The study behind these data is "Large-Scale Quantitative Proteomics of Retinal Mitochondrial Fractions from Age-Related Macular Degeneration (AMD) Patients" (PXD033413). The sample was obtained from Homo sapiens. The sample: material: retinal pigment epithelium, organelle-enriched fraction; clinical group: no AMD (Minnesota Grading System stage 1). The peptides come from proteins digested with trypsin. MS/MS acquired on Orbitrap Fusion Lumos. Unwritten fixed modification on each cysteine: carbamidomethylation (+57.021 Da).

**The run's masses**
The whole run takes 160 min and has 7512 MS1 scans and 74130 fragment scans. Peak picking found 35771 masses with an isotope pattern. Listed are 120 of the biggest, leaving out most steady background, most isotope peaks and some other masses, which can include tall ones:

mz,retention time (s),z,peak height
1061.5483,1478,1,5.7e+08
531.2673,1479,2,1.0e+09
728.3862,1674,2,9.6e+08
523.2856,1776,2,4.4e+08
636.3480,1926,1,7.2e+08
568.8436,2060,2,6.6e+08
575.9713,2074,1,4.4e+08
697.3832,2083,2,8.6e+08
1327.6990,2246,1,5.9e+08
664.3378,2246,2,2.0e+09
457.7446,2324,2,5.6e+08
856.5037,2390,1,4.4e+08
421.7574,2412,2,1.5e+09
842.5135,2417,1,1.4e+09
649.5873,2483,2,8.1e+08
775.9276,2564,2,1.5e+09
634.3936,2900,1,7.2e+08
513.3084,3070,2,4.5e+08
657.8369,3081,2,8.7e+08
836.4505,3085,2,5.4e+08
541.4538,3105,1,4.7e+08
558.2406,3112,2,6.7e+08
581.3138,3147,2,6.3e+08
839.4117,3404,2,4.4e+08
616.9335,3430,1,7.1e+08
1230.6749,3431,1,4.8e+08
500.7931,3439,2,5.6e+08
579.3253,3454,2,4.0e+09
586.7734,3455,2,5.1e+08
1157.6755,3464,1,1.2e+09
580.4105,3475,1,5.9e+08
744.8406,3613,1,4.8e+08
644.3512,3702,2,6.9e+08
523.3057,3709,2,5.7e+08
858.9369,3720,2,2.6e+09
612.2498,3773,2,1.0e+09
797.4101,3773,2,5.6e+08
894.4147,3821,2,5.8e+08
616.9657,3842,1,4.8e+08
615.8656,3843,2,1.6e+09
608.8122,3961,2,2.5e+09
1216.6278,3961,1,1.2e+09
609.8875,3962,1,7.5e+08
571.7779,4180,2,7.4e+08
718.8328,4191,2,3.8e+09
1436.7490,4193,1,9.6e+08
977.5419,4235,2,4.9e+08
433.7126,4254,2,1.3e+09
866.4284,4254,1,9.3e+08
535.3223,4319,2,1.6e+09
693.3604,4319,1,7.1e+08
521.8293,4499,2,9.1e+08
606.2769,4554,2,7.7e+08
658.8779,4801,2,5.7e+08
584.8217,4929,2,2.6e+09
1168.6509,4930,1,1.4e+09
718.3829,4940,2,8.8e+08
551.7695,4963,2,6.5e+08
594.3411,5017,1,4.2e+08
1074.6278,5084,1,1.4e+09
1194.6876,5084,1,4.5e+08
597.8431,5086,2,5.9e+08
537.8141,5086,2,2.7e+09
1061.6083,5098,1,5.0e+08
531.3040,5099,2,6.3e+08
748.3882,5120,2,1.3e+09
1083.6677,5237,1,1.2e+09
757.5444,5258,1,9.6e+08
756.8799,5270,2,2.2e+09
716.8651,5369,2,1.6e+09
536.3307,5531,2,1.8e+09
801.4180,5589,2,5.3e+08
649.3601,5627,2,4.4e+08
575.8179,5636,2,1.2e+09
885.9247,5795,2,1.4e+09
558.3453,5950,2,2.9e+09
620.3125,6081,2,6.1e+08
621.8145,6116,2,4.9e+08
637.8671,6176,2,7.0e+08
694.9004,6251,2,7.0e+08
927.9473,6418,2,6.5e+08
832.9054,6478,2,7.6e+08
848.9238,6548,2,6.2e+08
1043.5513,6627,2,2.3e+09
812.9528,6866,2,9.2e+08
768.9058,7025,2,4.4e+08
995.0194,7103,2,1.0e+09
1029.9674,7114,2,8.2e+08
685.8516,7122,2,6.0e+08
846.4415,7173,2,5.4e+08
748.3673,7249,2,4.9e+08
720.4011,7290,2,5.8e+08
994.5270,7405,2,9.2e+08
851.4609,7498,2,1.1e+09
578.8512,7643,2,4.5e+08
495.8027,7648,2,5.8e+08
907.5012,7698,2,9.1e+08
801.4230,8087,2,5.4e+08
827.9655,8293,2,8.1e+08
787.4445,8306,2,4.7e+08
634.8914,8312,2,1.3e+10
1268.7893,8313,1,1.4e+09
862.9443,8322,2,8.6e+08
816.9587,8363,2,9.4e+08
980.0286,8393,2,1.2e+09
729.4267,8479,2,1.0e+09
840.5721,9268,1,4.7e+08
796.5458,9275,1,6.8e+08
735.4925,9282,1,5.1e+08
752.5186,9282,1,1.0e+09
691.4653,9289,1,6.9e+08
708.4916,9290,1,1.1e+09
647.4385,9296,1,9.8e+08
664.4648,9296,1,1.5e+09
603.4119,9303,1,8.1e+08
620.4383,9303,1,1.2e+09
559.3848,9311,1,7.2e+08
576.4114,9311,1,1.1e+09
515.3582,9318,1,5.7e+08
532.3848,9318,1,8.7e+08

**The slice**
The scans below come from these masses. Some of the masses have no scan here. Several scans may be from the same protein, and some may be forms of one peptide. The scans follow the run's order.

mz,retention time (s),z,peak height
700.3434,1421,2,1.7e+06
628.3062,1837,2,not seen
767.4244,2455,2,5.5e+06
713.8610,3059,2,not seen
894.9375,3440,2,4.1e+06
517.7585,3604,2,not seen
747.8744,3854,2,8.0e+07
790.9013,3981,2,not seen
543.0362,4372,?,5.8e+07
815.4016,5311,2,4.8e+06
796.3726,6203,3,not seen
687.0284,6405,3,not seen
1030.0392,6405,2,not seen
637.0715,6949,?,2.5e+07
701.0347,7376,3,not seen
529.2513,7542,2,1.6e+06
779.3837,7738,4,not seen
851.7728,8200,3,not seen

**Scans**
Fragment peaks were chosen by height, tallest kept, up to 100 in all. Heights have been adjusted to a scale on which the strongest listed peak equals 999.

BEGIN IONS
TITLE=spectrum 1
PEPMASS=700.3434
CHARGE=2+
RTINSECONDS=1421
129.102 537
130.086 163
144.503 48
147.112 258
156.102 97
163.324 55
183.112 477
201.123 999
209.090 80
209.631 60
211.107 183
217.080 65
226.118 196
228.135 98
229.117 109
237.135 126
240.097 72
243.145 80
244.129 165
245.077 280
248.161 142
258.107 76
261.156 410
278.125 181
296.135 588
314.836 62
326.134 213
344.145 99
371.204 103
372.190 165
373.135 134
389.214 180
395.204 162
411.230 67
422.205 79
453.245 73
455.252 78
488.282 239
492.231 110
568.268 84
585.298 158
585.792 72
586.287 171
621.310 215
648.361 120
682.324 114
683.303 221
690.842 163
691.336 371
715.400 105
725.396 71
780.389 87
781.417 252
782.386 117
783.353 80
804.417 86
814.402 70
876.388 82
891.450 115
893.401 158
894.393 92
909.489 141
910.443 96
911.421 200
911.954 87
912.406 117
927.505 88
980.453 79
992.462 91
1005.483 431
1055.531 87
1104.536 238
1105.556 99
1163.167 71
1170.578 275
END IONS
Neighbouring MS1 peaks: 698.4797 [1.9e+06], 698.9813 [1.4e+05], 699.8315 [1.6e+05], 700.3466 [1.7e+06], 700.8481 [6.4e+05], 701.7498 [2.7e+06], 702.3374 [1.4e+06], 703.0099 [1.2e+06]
What each peak is: 147.112: y1 +K, 248.161: y2 +T, 492.231: y4 +DE, 691.336: y6 +AQ, 804.417: y7 +L, 891.450: y8 +S, 1005.483: y9 +N, 621.310: y11 2+ +HV, 296.135: b3 +SAH, 395.204: b4 +V, 780.389: b8, 129.102: y1-H2O, 130.086: y1-NH3, 278.125: b3-H2O, 373.135: QDE internal
Likeliest peptide: SAHVNSLAQDETK (almost certain, 99%)
Source protein: Golgin subfamily A member 4 (GOLGA4, Q13439)

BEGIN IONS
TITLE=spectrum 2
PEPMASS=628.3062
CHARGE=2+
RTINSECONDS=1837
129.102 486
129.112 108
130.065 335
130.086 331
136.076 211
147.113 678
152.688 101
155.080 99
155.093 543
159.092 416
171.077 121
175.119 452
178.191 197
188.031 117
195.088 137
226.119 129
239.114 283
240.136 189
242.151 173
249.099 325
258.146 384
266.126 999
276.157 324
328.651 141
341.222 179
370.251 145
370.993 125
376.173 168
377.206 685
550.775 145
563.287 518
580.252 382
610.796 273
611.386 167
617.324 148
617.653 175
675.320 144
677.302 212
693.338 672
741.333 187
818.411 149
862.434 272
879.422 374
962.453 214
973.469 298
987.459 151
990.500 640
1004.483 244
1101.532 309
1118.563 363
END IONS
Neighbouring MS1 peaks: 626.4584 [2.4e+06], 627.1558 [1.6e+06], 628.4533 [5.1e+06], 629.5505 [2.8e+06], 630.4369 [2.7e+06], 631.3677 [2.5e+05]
What each peak is: 147.113: y1 +K, 276.157: y2 +E, 377.206: y3 +T, 563.287: y4 +W, 862.434: y7 +DAL, 990.500: y8 +Q, 1118.563: y9 +Q, 266.126: b2 +HQ, 580.252: b5 +QDA, 693.338: b6 +L, 879.422: b7 +W, 129.102: y1-H2O, 130.086: y1-NH3, 258.146: y2-H2O, 973.469: y8-NH3, 1101.532: y9-NH3, 550.775: y9-H2O 2+, 249.099: b2-NH3, 376.173: b3-H2O, 675.320: b6-H2O, 962.453: b8-H2O, 159.092: imm(W)
Likeliest peptide: HQQDALWTEK (almost certain, 99%)
Source protein: Golgin subfamily A member 4 (GOLGA4, Q13439)

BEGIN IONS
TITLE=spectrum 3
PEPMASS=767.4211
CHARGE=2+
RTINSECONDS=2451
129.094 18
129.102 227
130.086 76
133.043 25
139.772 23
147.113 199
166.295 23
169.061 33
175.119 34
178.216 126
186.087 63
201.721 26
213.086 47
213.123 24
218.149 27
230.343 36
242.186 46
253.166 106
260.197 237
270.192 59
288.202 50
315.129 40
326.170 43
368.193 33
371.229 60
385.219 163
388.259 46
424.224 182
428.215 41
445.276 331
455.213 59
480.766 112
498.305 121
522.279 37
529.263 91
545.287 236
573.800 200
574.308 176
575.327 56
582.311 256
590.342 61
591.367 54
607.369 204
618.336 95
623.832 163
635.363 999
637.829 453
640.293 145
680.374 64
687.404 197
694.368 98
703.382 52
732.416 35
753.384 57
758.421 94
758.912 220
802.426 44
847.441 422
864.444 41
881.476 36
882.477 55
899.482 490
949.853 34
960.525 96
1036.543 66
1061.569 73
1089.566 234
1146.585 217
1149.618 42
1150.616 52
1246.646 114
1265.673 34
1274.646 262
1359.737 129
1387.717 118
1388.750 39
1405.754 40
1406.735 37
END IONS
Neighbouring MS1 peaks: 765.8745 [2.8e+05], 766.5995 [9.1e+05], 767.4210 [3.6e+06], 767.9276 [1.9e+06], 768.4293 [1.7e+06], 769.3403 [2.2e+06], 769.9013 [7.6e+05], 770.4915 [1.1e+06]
What each peak is: 147.113: y1 +K, 260.197: y2 +L, 388.259: y3 +Q, 445.276: y4 +G, 687.404: y6 +LE, 802.426: y7 +D, 899.482: y8 +P, 1036.543: y9 +H, 1149.618: y10 +L, 270.192: b2 +LR, 385.219: b3 +D, 498.305: b4 +L, 635.363: b5 +H, 732.416: b6 +P, 847.441: b7 +D, 424.224: b7 2+, 960.525: b8 +L, 480.766: b8 2+, 1089.566: b9 +E, 545.287: b9 2+, 1146.585: b10 +G, 573.800: b10 2+, 1274.646: b11 +Q, 637.829: b11 2+, 1387.717: b12 +L, 694.368: b12 2+, 129.102: y1-H2O, 130.086: y1-NH3, 242.186: y2-H2O, 371.229: y3-NH3, 881.476: y8-H2O, 1246.646: y11-H2O, 623.832: y11-H2O 2+, 253.166: b2-NH3, 368.193: b3-NH3, 618.336: b5-NH3, 607.369: a5, 1061.569: a9, 1359.737: a12, 758.421: prec-H2O 2+, 758.912: prec-NH3 2+, 186.087: GQ internal, 213.086: PD internal, 315.129: EGQ internal, 326.170: PDL internal, 428.215: LEGQ internal, 455.213: PDLE internal, 522.279: RDLH internal, 640.293: PDLEGQ internal, 1150.616: y10 M+1
Likeliest peptide: LRDLHPDLEGQLK (almost certain, 99%)
Source protein: UDP-glucose:glycoprotein glucosyltransferase 1 (UGGT1, Q9NYU2)

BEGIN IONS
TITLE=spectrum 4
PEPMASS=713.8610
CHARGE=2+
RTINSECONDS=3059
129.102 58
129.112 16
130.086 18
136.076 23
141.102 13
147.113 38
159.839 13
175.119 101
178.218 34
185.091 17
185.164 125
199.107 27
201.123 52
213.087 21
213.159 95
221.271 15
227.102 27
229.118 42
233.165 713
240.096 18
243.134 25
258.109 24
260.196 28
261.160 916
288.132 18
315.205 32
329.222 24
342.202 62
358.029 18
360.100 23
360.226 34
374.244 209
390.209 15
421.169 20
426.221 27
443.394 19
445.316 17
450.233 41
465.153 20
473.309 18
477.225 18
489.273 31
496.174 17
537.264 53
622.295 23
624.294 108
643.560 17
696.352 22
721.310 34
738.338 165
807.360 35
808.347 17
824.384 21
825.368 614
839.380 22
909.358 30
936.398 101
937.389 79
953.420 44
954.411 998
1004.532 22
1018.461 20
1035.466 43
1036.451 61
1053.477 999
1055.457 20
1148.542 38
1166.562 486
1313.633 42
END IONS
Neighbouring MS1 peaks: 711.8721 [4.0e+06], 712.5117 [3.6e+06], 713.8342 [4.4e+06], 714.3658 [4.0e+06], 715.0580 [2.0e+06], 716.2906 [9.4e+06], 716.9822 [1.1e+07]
What each peak is: 175.119: y1 +R, 450.233: y4 +SST, 537.264: y5 +S, 624.294: y6 +S, 738.338: y7 +N, 825.368: y8 +S, 954.411: y9 +E, 1053.477: y10 +V, 1166.562: y11 +I, 1313.633: y12 +F, 261.160: b2 +LF, 374.244: b3 +I, 473.309: b4 +V, 721.310: y7-NH3, 807.360: y8-H2O, 808.347: y8-NH3, 936.398: y9-H2O, 937.389: y9-NH3, 1035.466: y10-H2O, 1036.451: y10-NH3, 1148.542: y11-H2O, 233.165: a2, 445.316: a4, 185.164: IV-CO internal, 201.123: VE-CO internal, 213.159: IV internal, 229.118: VE internal, 342.202: IVE internal, 360.226: FIV internal, 489.273: FIVE internal, 129.112: imm(R)
Likeliest peptide: LFIVESNSSSSTR (almost certain, 99%)
Source protein: Glutamate--cysteine ligase regulatory subunit (GCLM, P48507)

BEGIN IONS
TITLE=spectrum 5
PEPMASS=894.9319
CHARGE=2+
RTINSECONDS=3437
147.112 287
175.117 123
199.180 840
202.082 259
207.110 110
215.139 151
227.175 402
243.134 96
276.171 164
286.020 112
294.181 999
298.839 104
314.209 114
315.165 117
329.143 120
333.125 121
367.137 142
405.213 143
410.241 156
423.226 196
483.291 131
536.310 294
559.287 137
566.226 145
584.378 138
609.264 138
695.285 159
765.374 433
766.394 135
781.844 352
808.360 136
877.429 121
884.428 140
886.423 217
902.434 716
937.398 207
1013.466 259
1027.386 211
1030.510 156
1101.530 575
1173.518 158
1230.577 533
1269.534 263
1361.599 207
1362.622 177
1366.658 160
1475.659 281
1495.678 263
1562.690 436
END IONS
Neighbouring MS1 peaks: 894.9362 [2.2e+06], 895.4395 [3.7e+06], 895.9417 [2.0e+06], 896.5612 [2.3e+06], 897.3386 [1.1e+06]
What each peak is: 147.112: y1 +K, 294.181: y2 +F, 423.226: y3 +E, 536.310: y4 +L, 765.374: y6 +ND, 902.434: y7 +H, 1030.510: y8 +Q, 1101.530: y9 +A, 1230.577: y10 +E, 1361.599: y11 +M, 1475.659: y12 +N, 1562.690: y13 +S, 781.844: y13 2+, 227.175: b2 +LL, 314.209: b3 +S, 559.287: b5 +NM, 1366.658: b12, 1495.678: b13 +E, 276.171: y2-H2O, 405.213: y3-H2O, 884.428: y7-H2O, 1013.466: y8-NH3, 410.241: b4-H2O, 199.180: a2, 886.423: prec-NH3 2+, 202.082: SN internal, 215.139: LE-CO internal, 243.134: LE internal, 315.165: LSN internal, 329.143: EAQ internal, 333.125: SNM internal, 367.137: HND internal
Likeliest peptide: LLSNMEAQHNDLEFK (almost certain, 99%)
Source protein: Golgin subfamily A member 4 (GOLGA4, Q13439)

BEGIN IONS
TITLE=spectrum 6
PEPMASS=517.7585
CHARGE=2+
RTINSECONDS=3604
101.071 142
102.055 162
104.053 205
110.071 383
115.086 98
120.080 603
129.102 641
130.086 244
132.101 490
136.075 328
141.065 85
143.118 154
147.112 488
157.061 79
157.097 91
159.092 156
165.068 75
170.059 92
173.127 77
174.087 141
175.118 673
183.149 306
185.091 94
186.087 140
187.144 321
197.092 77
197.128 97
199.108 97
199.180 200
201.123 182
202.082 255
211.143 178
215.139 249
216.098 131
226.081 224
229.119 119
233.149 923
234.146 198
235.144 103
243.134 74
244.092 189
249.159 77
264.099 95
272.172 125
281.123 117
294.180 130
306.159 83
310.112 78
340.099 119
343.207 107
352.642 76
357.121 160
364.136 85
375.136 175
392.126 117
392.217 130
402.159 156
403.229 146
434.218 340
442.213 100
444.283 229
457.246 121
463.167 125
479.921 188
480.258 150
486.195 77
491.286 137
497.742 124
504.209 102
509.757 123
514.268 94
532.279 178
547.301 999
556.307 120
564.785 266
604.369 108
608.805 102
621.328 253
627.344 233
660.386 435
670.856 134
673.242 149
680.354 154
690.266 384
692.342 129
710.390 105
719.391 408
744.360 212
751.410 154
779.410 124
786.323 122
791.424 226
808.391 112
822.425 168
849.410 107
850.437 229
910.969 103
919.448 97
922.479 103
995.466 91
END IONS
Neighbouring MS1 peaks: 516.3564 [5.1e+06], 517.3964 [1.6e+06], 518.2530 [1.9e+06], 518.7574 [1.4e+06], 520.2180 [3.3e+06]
What each peak is: 175.118: y1 +R, 306.159: y2 +M, 434.218: y3 +Q, 547.301: y4 +L, 660.386: y5 +I, 791.424: y6 +M, 244.092: b2 +EN, 375.136: b3 +M, 226.081: b2-H2O, 357.121: b3-H2O, 102.055: a1, 216.098: a2, 101.071: imm(Q), 104.053: imm(M)
Likeliest peptide: ENMILQMR (almost certain, 99%)
Source protein: Golgin subfamily A member 4 (GOLGA4, Q13439)

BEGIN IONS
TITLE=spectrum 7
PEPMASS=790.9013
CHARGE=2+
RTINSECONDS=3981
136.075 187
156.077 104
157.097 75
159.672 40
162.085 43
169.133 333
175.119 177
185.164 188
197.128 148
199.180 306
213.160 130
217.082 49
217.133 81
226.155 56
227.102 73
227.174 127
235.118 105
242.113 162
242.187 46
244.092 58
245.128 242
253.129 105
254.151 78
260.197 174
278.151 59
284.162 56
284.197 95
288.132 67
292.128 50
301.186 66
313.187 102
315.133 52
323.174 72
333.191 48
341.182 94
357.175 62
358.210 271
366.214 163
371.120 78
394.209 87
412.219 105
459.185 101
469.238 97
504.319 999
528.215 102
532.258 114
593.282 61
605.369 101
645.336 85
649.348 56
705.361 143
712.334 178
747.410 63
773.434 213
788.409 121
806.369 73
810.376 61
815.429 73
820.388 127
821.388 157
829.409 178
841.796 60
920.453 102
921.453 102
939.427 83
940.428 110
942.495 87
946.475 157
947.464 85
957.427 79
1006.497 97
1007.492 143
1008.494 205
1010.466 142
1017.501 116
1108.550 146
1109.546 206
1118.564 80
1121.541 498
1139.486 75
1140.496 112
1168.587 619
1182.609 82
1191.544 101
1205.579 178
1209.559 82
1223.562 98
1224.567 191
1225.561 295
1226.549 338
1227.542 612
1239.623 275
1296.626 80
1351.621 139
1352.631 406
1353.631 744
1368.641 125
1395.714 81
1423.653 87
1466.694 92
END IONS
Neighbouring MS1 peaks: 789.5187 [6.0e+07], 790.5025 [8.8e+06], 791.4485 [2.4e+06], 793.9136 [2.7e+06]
What each peak is: 301.186: y3 +PGK, 358.210: y4 +G, 815.429: y8, 946.475: y9 +M, 1017.501: y10 +A, 1118.564: y11 +T, 1205.579: y12 +S, 1368.641: y13 +Y, 213.160: b2 +VL, 284.162: y3-NH3, 341.182: y4-NH3, 469.238: y5-NH3, 1351.621: y13-NH3, 185.164: a2, 136.075: imm(Y)
Likeliest peptide: VLYSTAMESIQGPGK (highly likely, 90%)
Source protein: Phosphatidylinositol 4-phosphate 5-kinase type-1 beta (PIP5K1B, O14986)

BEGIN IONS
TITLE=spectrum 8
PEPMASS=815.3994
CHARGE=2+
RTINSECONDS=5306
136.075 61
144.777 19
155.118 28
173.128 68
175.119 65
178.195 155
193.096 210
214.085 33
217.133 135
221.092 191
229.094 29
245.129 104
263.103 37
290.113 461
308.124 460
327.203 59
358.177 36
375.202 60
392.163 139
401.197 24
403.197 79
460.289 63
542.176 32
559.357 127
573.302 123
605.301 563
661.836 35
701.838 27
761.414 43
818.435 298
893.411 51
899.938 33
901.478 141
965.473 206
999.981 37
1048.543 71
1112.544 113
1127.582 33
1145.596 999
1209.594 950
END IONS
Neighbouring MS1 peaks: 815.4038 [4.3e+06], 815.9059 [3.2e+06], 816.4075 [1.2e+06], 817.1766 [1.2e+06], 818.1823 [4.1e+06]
What each peak is: 175.119: y1 +R, 460.289: y4 +SVV, 559.357: y5 +V, 761.414: y7 +SD, 818.435: y8 +G, 965.473: y9 +M[+15.9949], 1112.544: y10 +F, 1209.594: y11 +P, 605.301: y11 2+, 661.836: y12 2+ +I, 221.092: b2 +GY, 308.124: b3 +S, 901.478: y9-CH4SO, 1048.543: y10-CH4SO, 1145.596: y11-CH4SO, 573.302: y11-CH4SO 2+, 290.113: b3-H2O, 403.197: b4-H2O, 193.096: a2, 217.133: PF-CO internal, 245.129: PF internal, 392.163: PFM[+15.9949] internal, 136.075: imm(Y)
Likeliest peptide: GYSIPFM[+15.9949]GSDVSVVR (almost certain, 99%)
Source protein: Saccharopine dehydrogenase-like oxidoreductase (SCCPDH, Q8NBX0)

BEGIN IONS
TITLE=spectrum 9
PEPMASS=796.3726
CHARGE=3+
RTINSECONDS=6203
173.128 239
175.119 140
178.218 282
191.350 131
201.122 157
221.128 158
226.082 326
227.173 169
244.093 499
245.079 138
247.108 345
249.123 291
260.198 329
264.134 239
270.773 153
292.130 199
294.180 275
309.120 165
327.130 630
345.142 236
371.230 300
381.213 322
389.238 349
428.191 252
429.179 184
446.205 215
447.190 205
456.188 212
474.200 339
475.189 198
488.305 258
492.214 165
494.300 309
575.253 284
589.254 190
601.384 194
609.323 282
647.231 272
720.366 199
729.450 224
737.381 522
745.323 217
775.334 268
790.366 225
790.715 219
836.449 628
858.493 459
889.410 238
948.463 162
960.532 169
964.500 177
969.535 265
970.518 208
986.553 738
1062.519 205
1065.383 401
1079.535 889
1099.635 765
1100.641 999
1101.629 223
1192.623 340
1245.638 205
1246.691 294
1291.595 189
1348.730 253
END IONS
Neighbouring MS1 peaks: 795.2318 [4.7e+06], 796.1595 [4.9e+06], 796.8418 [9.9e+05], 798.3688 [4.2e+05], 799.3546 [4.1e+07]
What each peak is: 294.180: y2 +FK, 381.213: y3 +S, 494.300: y4 +L, 609.323: y5 +D, 737.381: y6 +Q, 836.449: y7 +V, 964.500: y8 +Q, 1079.535: y9 +D, 1192.623: y10 +L, 292.130: b2 +QY, 647.231: b5-H2O, 1065.383: b8-NH3, 264.134: a2, 790.366: prec-H2O 3+
Likeliest peptide: QYDEEKCELLDQVQDLSFK (almost certain, 99%)
Source protein: Golgin subfamily A member 4 (GOLGA4, Q13439)
Further peaks fit a co-eluting peptide: ENTFLQEQLVELK, 2+, precursor 795.92. Ions: 244.093: b2, 260.198: y2, 345.142: b3, 389.238: y3, 488.305: y4, 729.450: y6, 858.493: y7, 986.553: y8, 1099.635: y9

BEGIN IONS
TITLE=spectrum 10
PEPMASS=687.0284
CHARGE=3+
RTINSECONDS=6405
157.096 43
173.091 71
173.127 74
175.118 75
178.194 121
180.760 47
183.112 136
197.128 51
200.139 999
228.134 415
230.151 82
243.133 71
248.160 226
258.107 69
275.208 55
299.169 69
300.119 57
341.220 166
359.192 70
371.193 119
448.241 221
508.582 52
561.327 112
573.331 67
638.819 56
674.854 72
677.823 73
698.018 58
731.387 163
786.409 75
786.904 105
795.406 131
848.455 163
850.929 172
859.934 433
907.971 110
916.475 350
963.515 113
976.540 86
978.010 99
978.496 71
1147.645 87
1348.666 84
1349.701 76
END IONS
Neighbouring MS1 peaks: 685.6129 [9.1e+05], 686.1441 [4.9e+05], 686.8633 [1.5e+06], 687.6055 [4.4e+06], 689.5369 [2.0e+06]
What each peak is: 248.160: y2 +TK, 448.241: y4 +AE, 561.327: y5 +I, 848.455: y8 +GMV, 976.540: y9 +K, 1348.666: y12 +EQD, 674.854: y12 2+, 731.387: y13 2+ +L, 795.406: y14 2+ +Q, 859.934: y15 2+ +E, 916.475: y16 2+ +I, 228.134: b2 +NL, 341.220: b3 +I, 230.151: y2-H2O, 359.192: y3-H2O, 786.409: y14-H2O 2+, 786.904: y14-NH3 2+, 850.929: y15-H2O 2+, 907.971: y16-NH3 2+, 200.139: a2, 243.133: IE internal, 258.107: EQ internal, 371.193: IEQ internal
Likeliest peptide: NLIEQLEQDKGMVIAETK (almost certain, 99%)
Source protein: Golgin subfamily A member 4 (GOLGA4, Q13439)

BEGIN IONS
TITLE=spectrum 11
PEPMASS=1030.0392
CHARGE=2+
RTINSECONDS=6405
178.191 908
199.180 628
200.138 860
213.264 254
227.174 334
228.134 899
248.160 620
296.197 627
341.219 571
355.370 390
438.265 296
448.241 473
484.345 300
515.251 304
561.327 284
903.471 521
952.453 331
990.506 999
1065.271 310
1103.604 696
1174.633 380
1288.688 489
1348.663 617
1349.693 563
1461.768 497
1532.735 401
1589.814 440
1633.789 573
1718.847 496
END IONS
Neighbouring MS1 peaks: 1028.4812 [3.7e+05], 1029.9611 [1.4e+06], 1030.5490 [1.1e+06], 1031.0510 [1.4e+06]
The same neutral mass as scan 10, in a different charge state and at about the same time. Shared peaks include that scan's b2, b3, y2, y4, y5 and y12.
What each peak is: 248.160: y2 +TK, 448.241: y4 +AE, 561.327: y5 +I, 1348.663: y12, 1461.768: y13 +L, 1589.814: y14 +Q, 1718.847: y15 +E, 228.134: b2 +NL, 341.219: b3 +I, 200.138: a2
Likeliest peptide: NLIEQLEQDKGMVIAETK (highly likely, 90%)
Source protein: Golgin subfamily A member 4 (GOLGA4, Q13439)

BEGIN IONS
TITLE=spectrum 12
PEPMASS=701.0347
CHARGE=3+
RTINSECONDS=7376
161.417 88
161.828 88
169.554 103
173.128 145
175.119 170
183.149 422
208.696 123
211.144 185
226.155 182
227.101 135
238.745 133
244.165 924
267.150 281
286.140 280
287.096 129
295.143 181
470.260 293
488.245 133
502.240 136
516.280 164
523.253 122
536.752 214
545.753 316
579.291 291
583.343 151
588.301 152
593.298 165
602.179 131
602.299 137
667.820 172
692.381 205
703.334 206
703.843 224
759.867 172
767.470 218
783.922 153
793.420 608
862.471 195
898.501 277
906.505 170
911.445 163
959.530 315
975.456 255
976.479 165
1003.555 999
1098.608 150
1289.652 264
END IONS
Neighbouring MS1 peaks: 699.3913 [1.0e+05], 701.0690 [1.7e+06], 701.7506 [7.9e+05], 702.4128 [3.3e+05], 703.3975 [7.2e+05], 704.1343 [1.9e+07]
What each peak is: 244.165: y2 +PK, 470.260: y4 +PE, 583.343: y5 +L, 767.470: y7 +AL, 898.501: y8 +M, 1098.608: y10 +SI, 286.140: b3 +ADV, 593.298: b6 +IHG, 502.240: b9 2+ +CLH, 545.753: b10 2+ +S, 602.299: b11 2+ +I, 667.820: b12 2+ +M, 703.334: b13 2+ +A, 759.867: b14 2+ +L, 226.155: y2-H2O, 536.752: b10-H2O 2+
Likeliest peptide: ADVIHGCLHSIMALLPEPK (almost certain, 99%)
Source protein: Maestro heat-like repeat-containing protein family member 1 (MROH1, Q8NDA8)

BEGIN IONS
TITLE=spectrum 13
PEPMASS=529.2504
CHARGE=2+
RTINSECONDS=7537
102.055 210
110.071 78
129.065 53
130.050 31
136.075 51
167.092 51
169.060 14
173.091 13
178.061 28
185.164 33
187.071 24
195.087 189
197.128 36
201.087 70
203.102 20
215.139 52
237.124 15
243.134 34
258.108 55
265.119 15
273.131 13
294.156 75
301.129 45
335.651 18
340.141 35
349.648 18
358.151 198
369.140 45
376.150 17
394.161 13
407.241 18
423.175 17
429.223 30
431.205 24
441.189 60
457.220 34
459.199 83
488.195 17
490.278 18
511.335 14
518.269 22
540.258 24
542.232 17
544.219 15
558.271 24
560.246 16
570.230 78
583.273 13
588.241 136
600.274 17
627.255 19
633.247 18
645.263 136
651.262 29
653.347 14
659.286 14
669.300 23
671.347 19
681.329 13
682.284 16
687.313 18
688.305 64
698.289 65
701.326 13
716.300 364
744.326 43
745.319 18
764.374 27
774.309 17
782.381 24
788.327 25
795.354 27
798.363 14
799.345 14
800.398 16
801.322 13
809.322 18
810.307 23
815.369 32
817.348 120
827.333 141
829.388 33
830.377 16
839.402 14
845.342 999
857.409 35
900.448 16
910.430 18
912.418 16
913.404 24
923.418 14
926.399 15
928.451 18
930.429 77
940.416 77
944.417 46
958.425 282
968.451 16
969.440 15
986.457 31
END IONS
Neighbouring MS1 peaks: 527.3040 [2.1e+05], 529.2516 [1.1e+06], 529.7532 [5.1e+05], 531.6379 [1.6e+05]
What each peak is: 687.313: y5, 800.398: y6 +L, 928.451: y7 +Q, 258.108: b2 +EQ, 669.300: y5-H2O, 335.651: y5-NH3 2+, 782.381: y6-H2O, 910.430: y7-H2O, 102.055: a1, 136.075: imm(Y)
Likeliest peptide: EQLDYYAR (about even, 55%)
Source protein: Aminopeptidase O (AOPEP, Q8N6M6), if the peptide is right

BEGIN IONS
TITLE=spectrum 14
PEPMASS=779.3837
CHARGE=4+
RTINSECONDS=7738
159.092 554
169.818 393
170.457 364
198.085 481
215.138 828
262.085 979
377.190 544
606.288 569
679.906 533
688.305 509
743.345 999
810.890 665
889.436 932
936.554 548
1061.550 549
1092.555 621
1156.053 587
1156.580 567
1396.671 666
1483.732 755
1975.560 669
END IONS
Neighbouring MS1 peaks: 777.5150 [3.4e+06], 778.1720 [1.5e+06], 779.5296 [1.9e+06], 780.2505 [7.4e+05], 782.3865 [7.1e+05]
What each peak is: 606.288: y5, 743.345: y6 +H, 1396.671: y13, 1483.732: y14 +S, 810.890: y15 2+ +H, 1156.053: y21 2+, 262.085: b2 +M[+15.9949]N, 198.085: b2-CH4SO, 688.305: b7-NH3, 215.138: TL internal, 159.092: imm(W)
Likeliest peptide: M[+15.9949]NGTLTAVESFLTIHSGPEGLSIHDGTWK (highly likely, 90%)
Source protein: Saccharopine dehydrogenase-like oxidoreductase (SCCPDH, Q8NBX0)

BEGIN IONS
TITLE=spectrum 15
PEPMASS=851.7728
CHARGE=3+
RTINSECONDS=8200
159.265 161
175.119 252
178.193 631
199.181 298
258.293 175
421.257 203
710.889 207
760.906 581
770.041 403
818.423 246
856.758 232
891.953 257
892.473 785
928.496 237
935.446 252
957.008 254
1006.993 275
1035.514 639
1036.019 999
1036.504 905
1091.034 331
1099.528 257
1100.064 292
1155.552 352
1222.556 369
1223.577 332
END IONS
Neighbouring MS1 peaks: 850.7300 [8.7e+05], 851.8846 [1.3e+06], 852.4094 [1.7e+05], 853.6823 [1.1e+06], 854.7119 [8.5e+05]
What each peak is: none
Likeliest peptide: no reliable match

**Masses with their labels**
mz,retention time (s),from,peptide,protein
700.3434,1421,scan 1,SAHVNSLAQDETK,GOLGA4
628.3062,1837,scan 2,HQQDALWTEK,GOLGA4
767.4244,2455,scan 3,LRDLHPDLEGQLK,UGGT1
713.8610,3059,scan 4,LFIVESNSSSSTR,GCLM
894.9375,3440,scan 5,LLSNMEAQHNDLEFK,GOLGA4
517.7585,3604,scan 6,ENMILQMR,GOLGA4
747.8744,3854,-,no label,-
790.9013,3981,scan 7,VLYSTAMESIQGPGK,PIP5K1B
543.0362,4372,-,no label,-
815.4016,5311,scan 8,GYSIPFM[+15.9949]GSDVSVVR,SCCPDH
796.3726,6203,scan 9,QYDEEKCELLDQVQDLSFK,GOLGA4
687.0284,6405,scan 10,NLIEQLEQDKGMVIAETK,GOLGA4
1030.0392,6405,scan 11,NLIEQLEQDKGMVIAETK,GOLGA4
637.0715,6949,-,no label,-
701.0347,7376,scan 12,ADVIHGCLHSIMALLPEPK,MROH1
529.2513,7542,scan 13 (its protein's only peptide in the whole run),EQLDYYAR (uncertain),"AOPEP, if the peptide is right (rests on one peptide)"
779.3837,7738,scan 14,M[+15.9949]NGTLTAVESFLTIHSGPEGLSIHDGTWK,SCCPDH
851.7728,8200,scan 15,no label,-

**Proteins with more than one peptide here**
- Scans 1, 2, 5, 6, 9, 10 and 11: 6 peptides of Golgin subfamily A member 4 (GOLGA4, Q13439). These scans cover residues 353-370, 621-630, 910-917, 1119-1131, 1402-1420 and 1917-1931 of its 2230 residues.
- Scans 8 and 14: 2 peptides of Saccharopine dehydrogenase-like oxidoreductase (SCCPDH, Q8NBX0). These scans cover residues 170-198 and 243-257 of its 429 residues.